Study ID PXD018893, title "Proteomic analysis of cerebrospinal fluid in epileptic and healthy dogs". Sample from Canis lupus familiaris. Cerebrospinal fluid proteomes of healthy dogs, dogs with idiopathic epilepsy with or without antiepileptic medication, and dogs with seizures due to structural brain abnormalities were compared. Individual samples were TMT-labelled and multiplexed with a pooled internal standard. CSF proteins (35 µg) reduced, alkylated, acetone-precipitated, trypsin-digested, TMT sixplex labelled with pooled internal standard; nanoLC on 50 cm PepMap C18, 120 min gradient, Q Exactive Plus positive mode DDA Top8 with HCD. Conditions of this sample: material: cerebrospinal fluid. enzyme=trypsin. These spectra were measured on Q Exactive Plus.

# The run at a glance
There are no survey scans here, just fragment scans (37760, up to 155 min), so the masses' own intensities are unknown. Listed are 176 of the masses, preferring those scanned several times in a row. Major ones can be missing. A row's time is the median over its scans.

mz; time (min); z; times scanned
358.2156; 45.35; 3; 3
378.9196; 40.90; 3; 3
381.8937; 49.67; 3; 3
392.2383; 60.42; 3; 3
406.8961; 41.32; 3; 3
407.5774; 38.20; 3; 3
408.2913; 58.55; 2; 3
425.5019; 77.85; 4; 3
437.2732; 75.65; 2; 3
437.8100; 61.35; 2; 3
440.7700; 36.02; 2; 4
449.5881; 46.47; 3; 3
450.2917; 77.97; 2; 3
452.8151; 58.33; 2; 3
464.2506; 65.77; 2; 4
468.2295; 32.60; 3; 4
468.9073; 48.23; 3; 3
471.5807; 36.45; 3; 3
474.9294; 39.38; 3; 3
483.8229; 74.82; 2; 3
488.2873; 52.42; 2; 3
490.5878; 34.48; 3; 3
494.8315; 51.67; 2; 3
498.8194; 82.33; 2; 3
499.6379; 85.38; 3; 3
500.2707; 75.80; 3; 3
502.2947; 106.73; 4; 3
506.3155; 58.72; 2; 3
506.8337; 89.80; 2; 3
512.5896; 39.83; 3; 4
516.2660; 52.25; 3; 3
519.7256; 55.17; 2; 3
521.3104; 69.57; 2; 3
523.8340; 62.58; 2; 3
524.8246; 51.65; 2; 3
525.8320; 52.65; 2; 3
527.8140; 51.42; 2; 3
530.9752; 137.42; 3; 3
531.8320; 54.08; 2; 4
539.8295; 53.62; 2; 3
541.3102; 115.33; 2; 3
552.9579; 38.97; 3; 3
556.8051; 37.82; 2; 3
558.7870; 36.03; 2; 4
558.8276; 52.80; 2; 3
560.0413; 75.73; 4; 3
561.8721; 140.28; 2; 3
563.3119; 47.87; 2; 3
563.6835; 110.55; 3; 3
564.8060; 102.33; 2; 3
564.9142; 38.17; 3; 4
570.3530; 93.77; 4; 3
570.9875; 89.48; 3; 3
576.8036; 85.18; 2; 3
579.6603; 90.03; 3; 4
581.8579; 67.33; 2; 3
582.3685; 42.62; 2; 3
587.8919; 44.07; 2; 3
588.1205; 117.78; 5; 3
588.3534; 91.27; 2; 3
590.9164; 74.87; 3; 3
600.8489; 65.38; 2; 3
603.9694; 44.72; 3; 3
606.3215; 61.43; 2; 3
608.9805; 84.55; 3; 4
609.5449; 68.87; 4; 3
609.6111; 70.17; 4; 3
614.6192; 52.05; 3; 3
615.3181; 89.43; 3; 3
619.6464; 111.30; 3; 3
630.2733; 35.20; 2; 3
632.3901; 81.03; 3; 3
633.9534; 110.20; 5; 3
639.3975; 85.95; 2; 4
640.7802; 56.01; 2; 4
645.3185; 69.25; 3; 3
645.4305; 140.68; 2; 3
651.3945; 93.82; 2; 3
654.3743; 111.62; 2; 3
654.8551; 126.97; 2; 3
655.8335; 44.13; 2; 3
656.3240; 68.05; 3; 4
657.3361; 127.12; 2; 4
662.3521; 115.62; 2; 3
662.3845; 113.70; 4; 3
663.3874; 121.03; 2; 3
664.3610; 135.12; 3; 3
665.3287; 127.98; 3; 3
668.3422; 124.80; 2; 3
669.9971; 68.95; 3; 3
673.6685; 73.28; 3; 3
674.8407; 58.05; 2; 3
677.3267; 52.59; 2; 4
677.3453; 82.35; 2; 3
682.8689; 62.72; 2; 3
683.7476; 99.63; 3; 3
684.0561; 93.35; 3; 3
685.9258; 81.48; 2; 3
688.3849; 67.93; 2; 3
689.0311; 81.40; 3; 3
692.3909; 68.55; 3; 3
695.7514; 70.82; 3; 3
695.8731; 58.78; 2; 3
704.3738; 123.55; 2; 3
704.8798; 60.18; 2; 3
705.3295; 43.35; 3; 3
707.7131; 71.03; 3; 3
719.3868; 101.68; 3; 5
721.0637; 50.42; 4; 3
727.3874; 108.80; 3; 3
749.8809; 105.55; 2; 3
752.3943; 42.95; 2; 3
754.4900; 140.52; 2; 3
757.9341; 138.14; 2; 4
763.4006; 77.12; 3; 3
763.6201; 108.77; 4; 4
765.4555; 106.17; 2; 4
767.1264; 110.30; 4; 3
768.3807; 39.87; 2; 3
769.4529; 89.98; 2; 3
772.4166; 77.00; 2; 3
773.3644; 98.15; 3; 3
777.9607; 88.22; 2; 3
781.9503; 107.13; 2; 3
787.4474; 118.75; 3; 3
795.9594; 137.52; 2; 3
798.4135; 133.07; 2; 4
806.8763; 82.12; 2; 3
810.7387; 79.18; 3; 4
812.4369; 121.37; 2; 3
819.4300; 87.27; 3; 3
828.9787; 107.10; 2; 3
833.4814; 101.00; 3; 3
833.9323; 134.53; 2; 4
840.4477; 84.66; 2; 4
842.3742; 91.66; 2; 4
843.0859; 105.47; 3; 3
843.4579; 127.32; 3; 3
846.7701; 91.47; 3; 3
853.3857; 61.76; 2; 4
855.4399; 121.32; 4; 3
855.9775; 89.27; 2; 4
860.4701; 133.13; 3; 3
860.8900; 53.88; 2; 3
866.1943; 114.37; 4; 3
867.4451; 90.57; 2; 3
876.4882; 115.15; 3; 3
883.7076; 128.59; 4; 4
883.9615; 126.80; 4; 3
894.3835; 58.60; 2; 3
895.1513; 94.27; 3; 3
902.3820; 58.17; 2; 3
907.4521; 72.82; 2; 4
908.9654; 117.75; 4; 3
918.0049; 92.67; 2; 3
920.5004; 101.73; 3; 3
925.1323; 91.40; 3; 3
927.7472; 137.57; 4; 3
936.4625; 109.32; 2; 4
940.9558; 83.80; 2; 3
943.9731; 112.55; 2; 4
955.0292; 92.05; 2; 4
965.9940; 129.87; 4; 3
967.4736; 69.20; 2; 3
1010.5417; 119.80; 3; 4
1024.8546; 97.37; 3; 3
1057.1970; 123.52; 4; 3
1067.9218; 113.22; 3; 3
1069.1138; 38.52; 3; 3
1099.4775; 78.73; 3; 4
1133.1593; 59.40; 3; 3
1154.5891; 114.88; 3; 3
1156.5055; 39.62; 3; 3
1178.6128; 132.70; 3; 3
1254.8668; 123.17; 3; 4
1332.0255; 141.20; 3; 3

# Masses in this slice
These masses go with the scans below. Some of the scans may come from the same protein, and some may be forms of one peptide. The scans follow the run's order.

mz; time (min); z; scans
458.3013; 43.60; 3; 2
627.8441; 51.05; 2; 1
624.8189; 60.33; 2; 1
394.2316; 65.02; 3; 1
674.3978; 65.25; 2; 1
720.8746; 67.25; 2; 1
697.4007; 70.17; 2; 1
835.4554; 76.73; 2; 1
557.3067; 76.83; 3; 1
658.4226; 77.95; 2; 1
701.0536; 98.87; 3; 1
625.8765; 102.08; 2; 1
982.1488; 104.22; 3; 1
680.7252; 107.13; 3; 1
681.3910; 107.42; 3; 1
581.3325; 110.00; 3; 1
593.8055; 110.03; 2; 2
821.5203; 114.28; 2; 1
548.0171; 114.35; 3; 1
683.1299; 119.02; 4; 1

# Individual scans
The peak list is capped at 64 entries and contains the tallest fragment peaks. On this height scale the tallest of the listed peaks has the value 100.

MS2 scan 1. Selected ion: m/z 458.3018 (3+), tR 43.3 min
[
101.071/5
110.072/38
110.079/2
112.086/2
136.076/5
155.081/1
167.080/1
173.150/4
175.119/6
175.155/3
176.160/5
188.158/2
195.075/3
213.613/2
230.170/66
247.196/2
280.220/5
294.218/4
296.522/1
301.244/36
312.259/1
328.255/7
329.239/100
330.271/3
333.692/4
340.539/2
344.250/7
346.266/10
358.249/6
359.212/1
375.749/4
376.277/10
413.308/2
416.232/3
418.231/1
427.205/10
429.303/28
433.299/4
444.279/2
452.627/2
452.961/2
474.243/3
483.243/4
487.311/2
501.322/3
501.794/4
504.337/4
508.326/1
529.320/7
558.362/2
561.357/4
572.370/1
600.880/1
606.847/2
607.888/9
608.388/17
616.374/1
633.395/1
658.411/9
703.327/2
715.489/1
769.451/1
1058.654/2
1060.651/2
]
Fragment matches: 376.277 y1 +K[TMT6plex] | 433.299 y2 +G | 504.337 y3 +A | 561.357 y4 +G | 658.411 y5 +P | 294.218 b1++ +[TMT6plex]-K[TMT6plex] | 715.489 b2 +Q | 358.249 b2++ | 487.311 y3-NH3 | 769.451 y6-NH3 | 452.627 prec-NH3+++ | 101.071 immonium Q | 230.170 intact tag | 452.961 prec-NH3+++ isotope
Plausible peptides:
1) [TMT6plex]-K[TMT6plex]QPGAGK[TMT6plex], probability 90%

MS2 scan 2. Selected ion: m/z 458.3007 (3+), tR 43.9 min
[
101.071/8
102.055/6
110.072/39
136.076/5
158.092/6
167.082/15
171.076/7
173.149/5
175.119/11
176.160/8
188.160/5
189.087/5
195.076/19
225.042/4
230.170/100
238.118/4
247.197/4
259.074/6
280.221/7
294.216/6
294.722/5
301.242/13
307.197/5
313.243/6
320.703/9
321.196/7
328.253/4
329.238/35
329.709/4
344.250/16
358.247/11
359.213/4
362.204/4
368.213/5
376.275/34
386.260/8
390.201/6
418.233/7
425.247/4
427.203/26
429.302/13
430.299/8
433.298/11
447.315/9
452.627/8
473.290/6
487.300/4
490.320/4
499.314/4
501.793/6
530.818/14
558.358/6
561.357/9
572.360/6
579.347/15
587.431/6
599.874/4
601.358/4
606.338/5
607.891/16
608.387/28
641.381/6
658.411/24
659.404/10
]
The same precursor as scan 1. The peaks in common include scan 1's b1++, b2++, y1, y2, y4 and y5.
Fragment matches: 376.275 y1 +K[TMT6plex] | 433.298 y2 +G | 561.357 y4 +GA | 658.411 y5 +P | 329.709 y5++ | 587.431 b1 +[TMT6plex]-K[TMT6plex] | 294.216 b1++ | 358.247 b2++ +Q | 499.314 b6++ | 641.381 y5-NH3 | 321.196 y5-NH3++ | 452.627 prec-NH3+++ | 101.071 immonium Q | 230.170 intact tag
Plausible peptides:
1) [TMT6plex]-K[TMT6plex]QPGAGK[TMT6plex], probability 95%

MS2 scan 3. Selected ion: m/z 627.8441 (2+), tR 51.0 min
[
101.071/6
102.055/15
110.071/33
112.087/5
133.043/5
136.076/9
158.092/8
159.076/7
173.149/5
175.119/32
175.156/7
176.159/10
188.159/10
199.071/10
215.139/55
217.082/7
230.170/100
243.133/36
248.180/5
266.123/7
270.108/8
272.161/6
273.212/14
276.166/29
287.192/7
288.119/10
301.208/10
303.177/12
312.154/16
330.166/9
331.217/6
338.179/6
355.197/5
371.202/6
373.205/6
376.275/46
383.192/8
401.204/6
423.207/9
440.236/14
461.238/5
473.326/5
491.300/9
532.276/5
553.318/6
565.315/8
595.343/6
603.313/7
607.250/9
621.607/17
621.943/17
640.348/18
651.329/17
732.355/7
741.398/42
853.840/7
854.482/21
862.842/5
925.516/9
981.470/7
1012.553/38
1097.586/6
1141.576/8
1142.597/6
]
Fragment matches: 175.119 y1 +R | 303.177 y2 +Q | 440.236 y3 +H | 553.318 y4 +L | 640.348 y5 +S | 741.398 y6 +T | 371.202 y6++ | 854.482 y7 +L | 925.516 y8 +A | 1012.553 y9 +S | 1141.576 y10 +E | 243.133 b2 +IE | 330.166 b3 +S | 401.204 b4 +A | 158.092 y1-NH3 | 423.207 y3-NH3 | 312.154 b3-H2O | 383.192 b4-H2O | 532.276 b10-NH3++ | 215.139 a2 | 373.205 a4 | 159.076 internal SA | 199.071 internal ES-H2O | 217.082 internal ES | 266.123 internal HQ | 270.108 internal ESA-H2O | 272.161 internal SAL | 288.119 internal ESA | 338.179 internal SLH | 101.071 immonium Q | 102.055 immonium E | 110.071 immonium H | 112.087 immonium R-NH3
Plausible peptides:
1) IESALTSLHQR, probability 99%

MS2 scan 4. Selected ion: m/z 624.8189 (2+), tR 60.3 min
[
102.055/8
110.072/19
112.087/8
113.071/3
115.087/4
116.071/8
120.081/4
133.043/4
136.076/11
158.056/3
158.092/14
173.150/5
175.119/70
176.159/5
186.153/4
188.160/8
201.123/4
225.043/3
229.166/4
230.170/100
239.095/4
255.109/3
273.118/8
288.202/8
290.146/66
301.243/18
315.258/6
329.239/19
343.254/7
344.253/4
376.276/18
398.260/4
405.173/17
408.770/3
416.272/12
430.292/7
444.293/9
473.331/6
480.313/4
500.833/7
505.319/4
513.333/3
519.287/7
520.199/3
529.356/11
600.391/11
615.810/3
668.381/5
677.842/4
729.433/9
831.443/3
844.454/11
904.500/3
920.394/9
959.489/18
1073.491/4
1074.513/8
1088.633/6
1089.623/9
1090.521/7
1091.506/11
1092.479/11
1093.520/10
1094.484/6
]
Fragment matches: 175.119 y1 +R | 290.146 y2 +D | 405.173 y3 +D | 520.199 y4 +D | 920.394 y8 | 329.239 b1 +[TMT6plex]-V | 416.272 b2 +S | 529.356 b3 +L | 600.391 b4 +A | 729.433 b5 +E | 844.454 b6 +D | 959.489 b7 +D | 1074.513 b8 +D | 158.092 y1-NH3 | 273.118 y2-NH3 | 398.260 b2-H2O | 301.243 a1 | 615.810 prec-H2O++ | 201.123 internal SL | 102.055 immonium E | 112.087 immonium R-NH3 | 230.170 intact tag
Plausible peptides:
1) [TMT6plex]-VSLAEDDDR, probability 99%

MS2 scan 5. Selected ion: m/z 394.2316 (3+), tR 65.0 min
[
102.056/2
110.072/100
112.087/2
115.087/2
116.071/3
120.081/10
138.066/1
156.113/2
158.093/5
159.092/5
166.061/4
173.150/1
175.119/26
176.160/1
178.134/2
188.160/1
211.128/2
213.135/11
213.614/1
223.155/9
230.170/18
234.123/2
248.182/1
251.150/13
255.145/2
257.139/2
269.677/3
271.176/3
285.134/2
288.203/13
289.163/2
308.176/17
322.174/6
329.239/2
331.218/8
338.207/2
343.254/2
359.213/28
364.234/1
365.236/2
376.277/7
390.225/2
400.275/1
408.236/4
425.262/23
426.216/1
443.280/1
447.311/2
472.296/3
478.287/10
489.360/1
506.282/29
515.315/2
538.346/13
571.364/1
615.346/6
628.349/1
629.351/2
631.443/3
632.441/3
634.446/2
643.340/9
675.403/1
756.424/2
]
Fragment matches: 175.119 y1 +R | 288.203 y2 +L | 425.262 y3 +H | 213.135 y3++ | 538.346 y4 +L | 269.677 y4++ | 675.403 y5 +H | 338.207 y5++ | 359.213 b1 +[TMT6plex]-E | 506.282 b2 +F | 643.340 b3 +H | 322.174 b3++ | 756.424 b4 +L | 158.093 y1-NH3 | 271.176 y2-NH3 | 408.236 y3-NH3 | 331.218 a1 | 478.287 a2 | 615.346 a3 | 223.155 internal HL-CO | 251.150 internal HL | 257.139 internal FH-CO | 285.134 internal FH | 364.234 internal LHL | 102.056 immonium E | 110.072 immonium H | 112.087 immonium R-NH3 | 120.081 immonium F | 230.170 intact tag
Plausible peptides:
1) [TMT6plex]-EFHLHLR, probability 85%

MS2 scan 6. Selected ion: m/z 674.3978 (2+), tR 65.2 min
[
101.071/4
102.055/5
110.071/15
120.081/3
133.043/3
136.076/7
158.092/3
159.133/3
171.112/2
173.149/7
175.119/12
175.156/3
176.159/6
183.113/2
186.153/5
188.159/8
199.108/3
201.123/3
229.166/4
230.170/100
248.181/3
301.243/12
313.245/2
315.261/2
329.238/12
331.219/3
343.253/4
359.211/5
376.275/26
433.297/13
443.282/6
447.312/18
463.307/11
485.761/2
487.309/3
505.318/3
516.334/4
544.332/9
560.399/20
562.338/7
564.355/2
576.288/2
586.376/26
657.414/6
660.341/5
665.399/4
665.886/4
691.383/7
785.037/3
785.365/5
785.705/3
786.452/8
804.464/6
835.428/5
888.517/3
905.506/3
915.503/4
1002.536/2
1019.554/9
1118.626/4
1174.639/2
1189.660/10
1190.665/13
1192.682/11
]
Fragment matches: 376.275 y1 +K[TMT6plex] | 433.297 y2 +G | 562.338 y3 +E | 691.383 y4 +E | 804.464 y5 +L | 905.506 y6 +T | 1019.554 y7 +N | 329.238 b1 +[TMT6plex]-V | 443.282 b2 +N | 544.332 b3 +T | 657.414 b4 +L | 786.452 b5 +E | 915.503 b6 +E | 1002.536 y7-NH3 | 301.243 a1 | 516.334 a3 | 665.399 prec-H2O++ | 665.886 prec-NH3++ | 102.055 immonium E | 230.170 intact tag
Plausible peptides:
1) [TMT6plex]-VNTLEEGK[TMT6plex], probability 99%

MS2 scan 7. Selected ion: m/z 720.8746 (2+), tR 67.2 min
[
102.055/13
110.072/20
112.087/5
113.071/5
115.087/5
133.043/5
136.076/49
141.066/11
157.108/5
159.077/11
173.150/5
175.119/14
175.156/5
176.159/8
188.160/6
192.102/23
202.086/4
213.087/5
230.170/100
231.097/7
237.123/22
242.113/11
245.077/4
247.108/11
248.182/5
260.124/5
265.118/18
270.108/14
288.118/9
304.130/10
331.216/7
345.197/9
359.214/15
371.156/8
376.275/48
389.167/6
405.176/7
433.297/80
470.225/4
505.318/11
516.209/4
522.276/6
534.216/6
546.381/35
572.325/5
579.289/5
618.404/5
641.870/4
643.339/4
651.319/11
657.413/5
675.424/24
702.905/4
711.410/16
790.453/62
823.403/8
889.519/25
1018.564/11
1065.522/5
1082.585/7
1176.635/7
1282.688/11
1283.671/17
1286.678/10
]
Fragment matches: 376.275 y1 +K[TMT6plex] | 433.297 y2 +G | 546.381 y3 +L | 675.424 y4 +E | 790.453 y5 +D | 889.519 y6 +V | 1018.564 y7 +E | 1176.635 y9 +GT | 265.118 b2 +YT | 657.413 y4-H2O | 247.108 b2-H2O | 304.130 b3-H2O | 405.176 b4-H2O | 534.216 b5-H2O | 237.123 a2 | 141.066 internal TG-H2O | 159.077 internal TG | 213.087 internal TE-H2O | 231.097 internal TE | 242.113 internal TGT-H2O | 245.077 internal DE | 260.124 internal TGT | 270.108 internal GTE-H2O | 288.118 internal GTE | 389.167 internal TGTE | 102.055 immonium E | 136.076 immonium Y | 230.170 intact tag
Plausible peptides:
1) YTGTEVDELGK[TMT6plex], probability 99%

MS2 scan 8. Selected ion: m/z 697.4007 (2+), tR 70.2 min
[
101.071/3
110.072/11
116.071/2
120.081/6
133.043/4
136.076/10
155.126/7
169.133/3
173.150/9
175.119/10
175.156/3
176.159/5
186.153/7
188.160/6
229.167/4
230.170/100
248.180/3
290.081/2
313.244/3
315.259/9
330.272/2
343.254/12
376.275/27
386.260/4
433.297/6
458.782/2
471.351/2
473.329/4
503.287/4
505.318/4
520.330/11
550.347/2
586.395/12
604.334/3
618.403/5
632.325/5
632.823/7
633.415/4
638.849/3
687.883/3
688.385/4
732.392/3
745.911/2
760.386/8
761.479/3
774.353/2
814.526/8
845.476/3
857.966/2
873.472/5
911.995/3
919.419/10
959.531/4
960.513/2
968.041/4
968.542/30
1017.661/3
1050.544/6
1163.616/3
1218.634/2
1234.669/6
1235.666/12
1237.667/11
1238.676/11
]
Fragment matches: 376.275 y1 +K[TMT6plex] | 433.297 y2 +G | 520.330 y3 +S | 633.415 y4 +L | 761.479 y5 +Q | 1050.544 y7 +C[Carbamidomethyl]E | 343.254 b1 +[TMT6plex]-L | 503.287 b2 +C[Carbamidomethyl] | 632.325 b3 +E | 760.386 b4 +Q | 873.472 b5 +L | 960.513 b6 +S | 315.259 a1 | 604.334 a3 | 732.392 a4 | 845.476 a5 | 688.385 prec-NH3++ | 101.071 immonium Q | 133.043 immonium C(cam) | 230.170 intact tag
Plausible peptides:
1) [TMT6plex]-LC[Carbamidomethyl]EQLSGK[TMT6plex] selected as M+1, probability 99%

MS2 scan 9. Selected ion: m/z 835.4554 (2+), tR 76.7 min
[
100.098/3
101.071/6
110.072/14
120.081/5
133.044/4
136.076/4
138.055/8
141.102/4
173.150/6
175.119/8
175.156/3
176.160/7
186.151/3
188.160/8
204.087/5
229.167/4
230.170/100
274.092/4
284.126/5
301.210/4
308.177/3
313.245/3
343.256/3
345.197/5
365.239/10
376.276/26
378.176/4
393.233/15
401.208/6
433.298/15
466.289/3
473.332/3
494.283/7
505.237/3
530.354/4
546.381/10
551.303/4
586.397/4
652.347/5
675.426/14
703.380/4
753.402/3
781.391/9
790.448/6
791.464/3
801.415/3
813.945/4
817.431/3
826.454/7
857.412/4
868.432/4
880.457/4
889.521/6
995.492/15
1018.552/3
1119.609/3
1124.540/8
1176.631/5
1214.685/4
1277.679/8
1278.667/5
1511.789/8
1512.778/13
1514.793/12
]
Compared with scan 7, this peptide measures about 229.16 Da heavier. Recurring here: that scan's y1, y2, y3, y4, y5, y6, y7 and y9. Shifted by that mass: that scan's b2 to 494.283.
Fragment matches: 376.276 y1 +K[TMT6plex] | 433.298 y2 +G | 546.381 y3 +L | 675.426 y4 +E | 790.448 y5 +D | 889.521 y6 +V | 1018.552 y7 +E | 1119.609 y8 +T | 1176.631 y9 +G | 1277.679 y10 +T | 393.233 b1 +[TMT6plex]-Y | 494.283 b2 +T | 551.303 b3 +G | 652.347 b4 +T | 781.391 b5 +E | 880.457 b6 +V | 995.492 b7 +D | 1124.540 b8 +E | 365.239 a1 | 466.289 a2 | 753.402 a5 | 826.454 prec-H2O++ | 136.076 immonium Y | 230.170 intact tag
Plausible peptides:
1) [TMT6plex]-YTGTEVDELGK[TMT6plex], probability 99%

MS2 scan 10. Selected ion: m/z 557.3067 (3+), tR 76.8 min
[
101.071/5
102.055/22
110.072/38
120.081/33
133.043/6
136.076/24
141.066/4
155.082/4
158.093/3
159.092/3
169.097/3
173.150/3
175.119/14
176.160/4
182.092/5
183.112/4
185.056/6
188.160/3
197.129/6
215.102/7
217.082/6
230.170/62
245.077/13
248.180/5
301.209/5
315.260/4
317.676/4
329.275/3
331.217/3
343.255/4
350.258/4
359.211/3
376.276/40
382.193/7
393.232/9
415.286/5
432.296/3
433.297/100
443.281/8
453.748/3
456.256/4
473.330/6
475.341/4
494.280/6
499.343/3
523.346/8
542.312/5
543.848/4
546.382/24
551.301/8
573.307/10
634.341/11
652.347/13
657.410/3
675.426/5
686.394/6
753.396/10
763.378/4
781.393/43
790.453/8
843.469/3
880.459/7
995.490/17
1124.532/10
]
Same neutral mass as scan 9, in a different charge state and at about the same time. The peaks in common include that scan's b6, b7, b8, y1, y2, y3, y4 and y5.
Fragment matches: 376.276 y1 +K[TMT6plex] | 433.297 y2 +G | 546.382 y3 +L | 675.426 y4 +E | 790.453 y5 +D | 393.232 b1 +[TMT6plex]-Y | 494.280 b2 +T | 551.301 b3 +G | 652.347 b4 +T | 781.393 b5 +E | 880.459 b6 +V | 995.490 b7 +D | 1124.532 b8 +E | 415.286 y2-H2O | 657.410 y4-H2O | 634.341 b4-H2O | 763.378 b5-H2O | 753.396 a5 | 215.102 internal VD | 217.082 internal DE-CO | 245.077 internal DE | 102.055 immonium E | 136.076 immonium Y | 230.170 intact tag
Plausible peptides:
1) [TMT6plex]-YTGTEVDELGK[TMT6plex], probability 99%

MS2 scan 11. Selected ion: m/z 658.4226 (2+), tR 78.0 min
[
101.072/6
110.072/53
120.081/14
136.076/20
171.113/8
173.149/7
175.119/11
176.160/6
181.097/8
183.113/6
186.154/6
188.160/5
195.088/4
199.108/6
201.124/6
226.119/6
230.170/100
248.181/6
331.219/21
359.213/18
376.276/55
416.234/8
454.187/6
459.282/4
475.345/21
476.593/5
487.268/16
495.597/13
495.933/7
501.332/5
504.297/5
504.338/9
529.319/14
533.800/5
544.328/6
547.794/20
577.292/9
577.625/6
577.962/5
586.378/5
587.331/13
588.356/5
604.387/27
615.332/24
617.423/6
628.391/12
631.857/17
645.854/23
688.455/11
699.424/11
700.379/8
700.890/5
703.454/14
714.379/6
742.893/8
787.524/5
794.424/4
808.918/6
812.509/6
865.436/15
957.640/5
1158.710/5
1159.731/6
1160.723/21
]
Fragment matches: 376.276 y1 +K[TMT6plex] | 504.338 y2 +Q | 617.423 y3 +L | 688.455 y4 +A | 787.524 y5 +V | 957.640 y7 +GL | 359.213 b1 +[TMT6plex]-E | 416.234 b2 +G | 529.319 b3 +L | 628.391 b4 +V | 699.424 b5 +A | 812.509 b6 +L | 331.219 a1 | 101.072 immonium Q | 230.170 intact tag
Plausible peptides:
1) [TMT6plex]-EGLVALQK[TMT6plex], probability 99%

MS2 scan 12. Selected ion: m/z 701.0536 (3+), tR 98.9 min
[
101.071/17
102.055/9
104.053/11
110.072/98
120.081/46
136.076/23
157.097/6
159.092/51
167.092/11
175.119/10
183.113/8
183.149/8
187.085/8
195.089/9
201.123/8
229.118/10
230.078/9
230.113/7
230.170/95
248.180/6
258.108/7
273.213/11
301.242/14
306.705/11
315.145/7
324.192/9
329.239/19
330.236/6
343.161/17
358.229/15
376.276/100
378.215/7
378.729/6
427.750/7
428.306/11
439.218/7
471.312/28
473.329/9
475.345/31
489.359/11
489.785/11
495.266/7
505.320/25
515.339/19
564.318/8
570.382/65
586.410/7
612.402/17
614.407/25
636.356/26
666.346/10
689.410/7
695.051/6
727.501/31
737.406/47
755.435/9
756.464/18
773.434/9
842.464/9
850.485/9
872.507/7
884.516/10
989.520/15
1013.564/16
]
Fragment matches: 376.276 y1 +K[TMT6plex] | 475.345 y2 +V | 612.402 y3 +H | 306.705 y3++ | 842.464 y5 +DD | 989.520 y6 +F | 495.266 y6++ | 358.229 b2 +[TMT6plex]-GA | 471.312 b3 +I | 570.382 b4 +V | 756.464 b5 +W | 884.516 b6 +Q | 1013.564 b7 +E | 330.236 a2 | 695.051 prec-H2O+++ | 201.123 internal EV-CO | 229.118 internal EV | 230.113 internal QE-CO | 258.108 internal QE | 315.145 internal WQ | 101.071 immonium Q | 102.055 immonium E | 110.072 immonium H | 120.081 immonium F | 159.092 immonium W | 230.170 intact tag
Plausible peptides:
1) [TMT6plex]-GAIVWQEVFDDHVK[TMT6plex], probability 99%

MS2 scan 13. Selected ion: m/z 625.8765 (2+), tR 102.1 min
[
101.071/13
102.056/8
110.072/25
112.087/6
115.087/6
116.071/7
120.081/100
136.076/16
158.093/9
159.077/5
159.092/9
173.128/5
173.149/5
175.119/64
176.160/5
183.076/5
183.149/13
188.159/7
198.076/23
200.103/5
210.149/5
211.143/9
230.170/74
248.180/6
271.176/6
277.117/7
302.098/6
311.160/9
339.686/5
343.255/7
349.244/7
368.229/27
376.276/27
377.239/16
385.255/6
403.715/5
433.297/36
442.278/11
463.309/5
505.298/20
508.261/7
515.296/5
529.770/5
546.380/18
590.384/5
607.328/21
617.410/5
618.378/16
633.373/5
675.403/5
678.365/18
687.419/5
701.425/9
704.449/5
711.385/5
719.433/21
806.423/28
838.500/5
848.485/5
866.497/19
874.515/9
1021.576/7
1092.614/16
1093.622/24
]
Fragment matches: 175.119 y1 +R | 385.255 y3 +PL | 633.373 y5 +TF | 874.515 y7 +QL | 377.239 b1 +[TMT6plex]-F | 505.298 b2 +Q | 618.378 b3 +L | 719.433 b4 +T | 866.497 b5 +F | 158.093 y1-NH3 | 271.176 y2-NH3 | 368.229 y3-NH3 | 515.296 y4-NH3 | 701.425 b4-H2O | 848.485 b5-H2O | 349.244 a1 | 590.384 a3 | 838.500 a5 | 101.071 immonium Q | 112.087 immonium R-NH3 | 120.081 immonium F | 230.170 intact tag
Plausible peptides:
1) [TMT6plex]-FQLTFPLR, probability 99%

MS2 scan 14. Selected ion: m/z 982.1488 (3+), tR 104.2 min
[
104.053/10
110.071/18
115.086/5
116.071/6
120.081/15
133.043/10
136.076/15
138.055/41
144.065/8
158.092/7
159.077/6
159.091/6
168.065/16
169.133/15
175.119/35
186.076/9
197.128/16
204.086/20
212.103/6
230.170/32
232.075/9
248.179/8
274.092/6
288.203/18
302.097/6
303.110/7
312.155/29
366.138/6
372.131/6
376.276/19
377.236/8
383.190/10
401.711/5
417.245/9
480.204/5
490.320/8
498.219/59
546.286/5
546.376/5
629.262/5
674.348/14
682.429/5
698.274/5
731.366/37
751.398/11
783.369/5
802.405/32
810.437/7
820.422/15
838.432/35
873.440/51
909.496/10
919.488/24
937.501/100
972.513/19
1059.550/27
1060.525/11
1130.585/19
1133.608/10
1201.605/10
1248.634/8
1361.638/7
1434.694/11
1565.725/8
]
Fragment matches: 175.119 y1 +R | 288.203 y2 +L | 417.245 y3 +E | 546.286 y4 +E | 674.348 y6 +GA | 731.366 y7 +G | 802.405 y8 +A | 401.711 y8++ | 873.440 y9 +A | 972.513 y10 +V | 1059.550 y11 +S | 1130.585 y12 +A | 1201.605 y13 +A | 1361.638 y14 +C[Carbamidomethyl] | 377.236 b1 +[TMT6plex]-F | 490.320 b2 +I | 751.398 b4 +C[Carbamidomethyl]T | 838.432 b5 +S | 937.501 b6 +V | 1133.608 b8 +PV | 1248.634 b9 +D | 1434.694 b11 +AD | 158.092 y1-NH3 | 820.422 b5-H2O | 919.488 b6-H2O | 810.437 a5 | 159.077 internal AS | 169.133 internal VP-CO | 197.128 internal VP | 232.075 internal C[Carbamidomethyl]A | 302.097 internal DAD | 303.110 internal C[Carbamidomethyl]AA | 312.155 internal PVD | 383.190 internal PVDA | 498.219 internal PVDAD | 104.053 immonium M | 120.081 immonium F | 133.043 immonium C(cam) | 230.170 intact tag
Plausible peptides:
1) [TMT6plex]-FIC[Carbamidomethyl]TSVPVDADM[Oxidation]C[Carbamidomethyl]AASVAAGGAEELR selected as M+2, probability 90%

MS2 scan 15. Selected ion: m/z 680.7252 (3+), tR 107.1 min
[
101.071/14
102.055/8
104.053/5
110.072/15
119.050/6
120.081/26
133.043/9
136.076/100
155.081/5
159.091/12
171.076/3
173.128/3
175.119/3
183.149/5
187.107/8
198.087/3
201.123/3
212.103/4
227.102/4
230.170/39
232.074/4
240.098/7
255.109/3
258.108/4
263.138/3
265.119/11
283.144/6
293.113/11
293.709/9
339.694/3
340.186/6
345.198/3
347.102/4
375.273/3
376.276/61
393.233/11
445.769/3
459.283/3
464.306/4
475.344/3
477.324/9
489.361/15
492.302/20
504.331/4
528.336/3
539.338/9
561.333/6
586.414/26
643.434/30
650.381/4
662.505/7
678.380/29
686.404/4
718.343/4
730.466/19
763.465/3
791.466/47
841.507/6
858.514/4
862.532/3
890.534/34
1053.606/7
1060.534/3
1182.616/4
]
Fragment matches: 376.276 y1 +K[TMT6plex] | 489.361 y2 +L | 586.414 y3 +P | 293.709 y3++ | 643.434 y4 +G | 730.466 y5 +S | 393.233 b1 +[TMT6plex]-Y | 492.302 b2 +V | 678.380 b3 +W | 791.466 b4 +L | 890.534 b5 +V | 1053.606 b6 +Y | 464.306 a2 | 650.381 a3 | 763.465 a4 | 155.081 internal GP | 240.098 internal EQ-H2O | 258.108 internal EQ | 263.138 internal VY | 265.119 internal YE-CO | 293.113 internal YE | 101.071 immonium Q | 102.055 immonium E | 136.076 immonium Y | 159.091 immonium W | 230.170 intact tag
Plausible peptides:
1) [TMT6plex]-YVWLVYEQSGPLK[TMT6plex], probability 99%

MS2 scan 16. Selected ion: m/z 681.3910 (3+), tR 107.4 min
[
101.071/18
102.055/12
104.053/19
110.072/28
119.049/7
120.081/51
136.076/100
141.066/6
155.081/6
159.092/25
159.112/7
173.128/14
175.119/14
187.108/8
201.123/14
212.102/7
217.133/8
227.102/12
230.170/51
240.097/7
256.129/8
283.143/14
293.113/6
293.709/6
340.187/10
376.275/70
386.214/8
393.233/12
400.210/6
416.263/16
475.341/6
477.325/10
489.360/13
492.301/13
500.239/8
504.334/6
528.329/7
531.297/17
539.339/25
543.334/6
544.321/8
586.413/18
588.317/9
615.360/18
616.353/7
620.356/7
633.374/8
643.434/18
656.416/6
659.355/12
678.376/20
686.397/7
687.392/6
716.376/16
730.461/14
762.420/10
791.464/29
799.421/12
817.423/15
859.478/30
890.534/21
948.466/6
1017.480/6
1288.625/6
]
Fragment matches: 376.275 y1 +K[TMT6plex] | 489.360 y2 +L | 586.413 y3 +P | 293.709 y3++ | 643.434 y4 +G | 730.461 y5 +S | 393.233 b1 +[TMT6plex]-Y | 492.301 b2 +V | 678.376 b3 +W | 791.464 b4 +L | 890.534 b5 +V | 616.353 y9-H2O++ | 101.071 immonium Q | 102.055 immonium E | 136.076 immonium Y | 159.092 immonium W | 230.170 intact tag
Plausible peptides:
1) [TMT6plex]-YVWLVYEQSGPLK[TMT6plex] selected as M+2, probability 98%

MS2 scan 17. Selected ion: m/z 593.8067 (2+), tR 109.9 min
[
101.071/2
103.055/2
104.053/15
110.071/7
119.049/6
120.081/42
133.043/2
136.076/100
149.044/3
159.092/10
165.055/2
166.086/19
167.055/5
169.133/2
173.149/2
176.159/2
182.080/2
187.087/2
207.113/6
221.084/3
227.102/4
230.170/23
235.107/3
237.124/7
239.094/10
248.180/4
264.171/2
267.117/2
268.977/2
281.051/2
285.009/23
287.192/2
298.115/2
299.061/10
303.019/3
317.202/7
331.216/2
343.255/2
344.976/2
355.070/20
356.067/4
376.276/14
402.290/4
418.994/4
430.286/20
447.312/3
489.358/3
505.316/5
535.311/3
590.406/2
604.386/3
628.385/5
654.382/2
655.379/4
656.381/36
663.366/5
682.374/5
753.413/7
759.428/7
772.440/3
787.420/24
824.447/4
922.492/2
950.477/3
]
Fragment matches: 166.086 y1 +F | 237.124 y2 +A | 317.202 b1 +[TMT6plex]-S | 430.286 b2 +L | 656.381 b4 +PE | 787.420 b5 +M | 950.477 b6 +Y | 402.290 a2 | 628.385 a4 | 759.428 a5 | 922.492 a6 | 207.113 internal YA-CO | 227.102 internal PE | 235.107 internal YA | 104.053 immonium M | 120.081 immonium F | 136.076 immonium Y | 230.170 intact tag
Plausible peptides:
1) [TMT6plex]-SLPEMYAF, probability 98%

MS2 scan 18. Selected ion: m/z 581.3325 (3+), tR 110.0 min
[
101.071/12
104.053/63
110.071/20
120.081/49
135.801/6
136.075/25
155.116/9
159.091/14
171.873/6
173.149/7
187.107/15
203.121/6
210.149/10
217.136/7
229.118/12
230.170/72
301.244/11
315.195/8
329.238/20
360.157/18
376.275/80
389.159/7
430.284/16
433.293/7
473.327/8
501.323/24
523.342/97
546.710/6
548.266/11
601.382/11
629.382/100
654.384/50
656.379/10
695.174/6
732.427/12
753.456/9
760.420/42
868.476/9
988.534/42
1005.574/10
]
Fragment matches: 376.275 y1 +K[TMT6plex] | 523.342 y2 +F | 654.384 y3 +M | 753.456 y4 +V | 868.476 y5 +D | 329.238 b1 +[TMT6plex]-V | 430.284 b2 +T | 501.323 b3 +A | 629.382 b4 +Q | 760.420 b5 +M | 988.534 b7 +LD | 301.244 a1 | 473.327 a3 | 601.382 a4 | 732.427 a5 | 229.118 internal LD | 360.157 internal MLD | 101.071 immonium Q | 104.053 immonium M | 120.081 immonium F | 230.170 intact tag
Plausible peptides:
1) [TMT6plex]-VTAQMLDVMFK[TMT6plex] selected as M+1, probability 99%

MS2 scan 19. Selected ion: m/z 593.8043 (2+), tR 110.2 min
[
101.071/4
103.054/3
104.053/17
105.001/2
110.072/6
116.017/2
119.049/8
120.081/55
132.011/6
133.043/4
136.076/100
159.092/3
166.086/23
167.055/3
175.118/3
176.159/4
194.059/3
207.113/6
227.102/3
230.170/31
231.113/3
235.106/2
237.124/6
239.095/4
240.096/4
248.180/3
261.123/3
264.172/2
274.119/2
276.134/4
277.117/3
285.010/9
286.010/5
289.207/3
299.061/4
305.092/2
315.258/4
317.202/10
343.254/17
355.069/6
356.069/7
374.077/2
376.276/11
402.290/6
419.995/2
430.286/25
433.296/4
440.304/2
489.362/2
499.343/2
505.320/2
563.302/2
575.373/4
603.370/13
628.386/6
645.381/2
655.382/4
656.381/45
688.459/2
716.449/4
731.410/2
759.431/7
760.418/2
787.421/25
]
Same precursor as scan 17 and at about the same time. The peaks in common include scan 17's b1, b2, b4, b5, y1 and y2.
Fragment matches: 166.086 y1 +F | 237.124 y2 +A | 317.202 b1 +[TMT6plex]-S | 430.286 b2 +L | 656.381 b4 +PE | 787.421 b5 +M | 289.207 a1 | 402.290 a2 | 499.343 a3 | 628.386 a4 | 759.431 a5 | 207.113 internal YA-CO | 227.102 internal PE | 235.106 internal YA | 104.053 immonium M | 120.081 immonium F | 136.076 immonium Y | 230.170 intact tag
Plausible peptides:
1) [TMT6plex]-SLPEMYAF, probability 98%

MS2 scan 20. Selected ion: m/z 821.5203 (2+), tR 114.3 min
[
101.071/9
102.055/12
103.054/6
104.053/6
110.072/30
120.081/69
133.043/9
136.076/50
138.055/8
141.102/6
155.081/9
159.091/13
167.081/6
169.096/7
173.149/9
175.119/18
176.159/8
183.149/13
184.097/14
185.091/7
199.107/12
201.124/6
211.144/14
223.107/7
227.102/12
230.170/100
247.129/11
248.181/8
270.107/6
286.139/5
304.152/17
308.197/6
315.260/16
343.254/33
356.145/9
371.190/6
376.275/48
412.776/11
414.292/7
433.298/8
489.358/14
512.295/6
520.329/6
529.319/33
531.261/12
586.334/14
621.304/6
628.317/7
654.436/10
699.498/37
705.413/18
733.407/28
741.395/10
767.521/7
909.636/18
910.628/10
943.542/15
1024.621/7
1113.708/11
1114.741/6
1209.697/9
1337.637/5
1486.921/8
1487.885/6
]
Fragment matches: 376.275 y1 +K[TMT6plex] | 489.358 y2 +L | 699.498 y4 +PL | 909.636 y6 +PL | 1113.708 y8 +GF | 343.254 b1 +[TMT6plex]-L | 414.292 b2 +A | 529.319 b3 +D | 586.334 b4 +G | 733.407 b5 +F | 943.542 b7 +PL | 315.260 a1 | 705.413 a5 | 308.197 internal PLP | 120.081 immonium F | 230.170 intact tag
Plausible peptides:
1) [TMT6plex]-LADGFPLPLLK[TMT6plex], probability 99%

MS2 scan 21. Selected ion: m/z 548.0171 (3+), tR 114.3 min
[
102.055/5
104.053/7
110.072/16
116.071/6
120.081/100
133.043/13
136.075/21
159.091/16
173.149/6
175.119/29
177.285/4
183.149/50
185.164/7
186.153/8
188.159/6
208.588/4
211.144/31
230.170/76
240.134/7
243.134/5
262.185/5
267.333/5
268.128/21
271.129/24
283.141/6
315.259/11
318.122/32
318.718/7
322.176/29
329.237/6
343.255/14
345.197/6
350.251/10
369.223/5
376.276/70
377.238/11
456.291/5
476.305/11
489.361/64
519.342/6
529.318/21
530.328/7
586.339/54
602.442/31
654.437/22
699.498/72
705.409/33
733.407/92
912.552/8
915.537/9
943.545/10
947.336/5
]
Same neutral mass as scan 20, in a different charge state and at about the same time. Recurring here: that scan's b1, b3, b4, b5, b7, y1, y2 and y4.
Fragment matches: 376.276 y1 +K[TMT6plex] | 489.361 y2 +L | 602.442 y3 +L | 699.498 y4 +P | 350.251 y4++ | 343.255 b1 +[TMT6plex]-L | 529.318 b3 +AD | 586.339 b4 +G | 733.407 b5 +F | 943.545 b7 +PL | 315.259 a1 | 705.409 a5 | 183.149 internal PL-CO | 211.144 internal PL | 120.081 immonium F | 230.170 intact tag
Plausible peptides:
1) [TMT6plex]-LADGFPLPLLK[TMT6plex], probability 99%

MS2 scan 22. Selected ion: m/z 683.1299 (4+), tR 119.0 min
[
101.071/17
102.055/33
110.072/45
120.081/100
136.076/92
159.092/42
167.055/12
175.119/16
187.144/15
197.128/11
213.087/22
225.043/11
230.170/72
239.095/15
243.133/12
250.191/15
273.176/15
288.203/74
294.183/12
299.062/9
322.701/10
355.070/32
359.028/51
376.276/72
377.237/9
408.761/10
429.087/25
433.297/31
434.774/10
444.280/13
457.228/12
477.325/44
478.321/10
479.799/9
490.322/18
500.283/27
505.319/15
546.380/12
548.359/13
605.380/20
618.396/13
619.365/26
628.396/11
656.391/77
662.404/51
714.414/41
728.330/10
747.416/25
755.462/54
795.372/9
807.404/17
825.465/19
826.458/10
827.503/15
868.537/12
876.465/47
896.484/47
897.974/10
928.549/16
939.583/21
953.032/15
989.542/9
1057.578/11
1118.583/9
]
Fragment matches: 376.276 y1 +K[TMT6plex] | 477.325 y2 +T | 548.359 y3 +A | 605.380 y4 +G | 662.404 y5 +G | 825.465 y6 +Y | 656.391 b5 | 755.462 b6 +V | 868.537 b7 +I | 939.583 b8 +A | 896.484 b15++ | 953.032 b16++ +I | 322.701 y5-H2O++ | 1118.583 b20-NH3++ | 628.396 a5 | 102.055 immonium E | 110.072 immonium H | 136.076 immonium Y | 159.092 immonium W | 230.170 intact tag
Plausible peptides:
1) [TMT6plex]-ALAGNVIAWAESHIEIYGGATK[TMT6plex], probability 99%
Likely co-fragmented peptide: [TMT6plex]-FLEQELETITIPDLR (3+, m/z 682.72): 175.119 y1 | 288.203 y2 | 490.322 b2 | 500.283 y4 | 619.365 b3 | 714.414 y6 | 827.503 y7 | 876.465 b5 | 928.549 y8

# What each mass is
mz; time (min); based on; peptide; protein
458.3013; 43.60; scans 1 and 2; [TMT6plex]-K[TMT6plex]QPGAGK[TMT6plex]; NPTX1
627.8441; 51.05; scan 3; IESALTSLHQR; NPTX1
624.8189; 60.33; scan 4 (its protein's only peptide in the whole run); [TMT6plex]-VSLAEDDDR; SEZ6 (rests on one peptide)
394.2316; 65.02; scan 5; [TMT6plex]-EFHLHLR; -
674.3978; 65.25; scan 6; [TMT6plex]-VNTLEEGK[TMT6plex]; NPTX1
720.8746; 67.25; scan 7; YTGTEVDELGK[TMT6plex]; PEBP1
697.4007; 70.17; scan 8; [TMT6plex]-LC[Carbamidomethyl]EQLSGK[TMT6plex] selected as M+1; PEBP1
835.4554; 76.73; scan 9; [TMT6plex]-YTGTEVDELGK[TMT6plex]; PEBP1
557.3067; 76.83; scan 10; [TMT6plex]-YTGTEVDELGK[TMT6plex]; PEBP1
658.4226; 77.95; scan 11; [TMT6plex]-EGLVALQK[TMT6plex]; LBP
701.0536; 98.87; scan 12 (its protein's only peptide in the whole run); [TMT6plex]-GAIVWQEVFDDHVK[TMT6plex]; Beta-hexosaminidase subunit beta (A0A8C0RZL9) (rests on one peptide)
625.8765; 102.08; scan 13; [TMT6plex]-FQLTFPLR; NPTX1
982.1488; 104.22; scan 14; [TMT6plex]-FIC[Carbamidomethyl]TSVPVDADM[Oxidation]C[Carbamidomethyl]AASVAAGGAEELR selected as M+2; NPTX1
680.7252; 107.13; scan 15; [TMT6plex]-YVWLVYEQSGPLK[TMT6plex]; PEBP1
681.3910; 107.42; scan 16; [TMT6plex]-YVWLVYEQSGPLK[TMT6plex] selected as M+2; PEBP1
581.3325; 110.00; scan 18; [TMT6plex]-VTAQMLDVMFK[TMT6plex] selected as M+1; LBP
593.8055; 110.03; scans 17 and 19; [TMT6plex]-SLPEMYAF; NPTX1
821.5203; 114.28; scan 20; [TMT6plex]-LADGFPLPLLK[TMT6plex]; LBP
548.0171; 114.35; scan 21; [TMT6plex]-LADGFPLPLLK[TMT6plex]; LBP
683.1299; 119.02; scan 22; [TMT6plex]-ALAGNVIAWAESHIEIYGGATK[TMT6plex]; NPTX1

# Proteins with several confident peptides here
- Scans 1, 2, 3, 6, 13, 14, 17, 19 and 22: 7 peptides of Neuronal pentraxin 1 (NPTX1, A0A8C0PWX4). These scans cover residues 30-55, 109-115, 181-188, 201-211, 228-235, 246-253 and 401-422 of its 432 residues.
- Scans 7, 8, 9, 10, 15 and 16: 3 peptides of Phosphatidylethanolamine-binding protein 1 (PEBP1, Q3YIX4). These scans cover residues 29-39, 120-132 and 180-187 of its 187 residues.
- Scans 11, 18, 20 and 21: 3 peptides of Lipopolysaccharide-binding protein (LBP, A0A8C0T6S1). These scans cover residues 45-52, 238-248 and 444-454 of its 481 residues.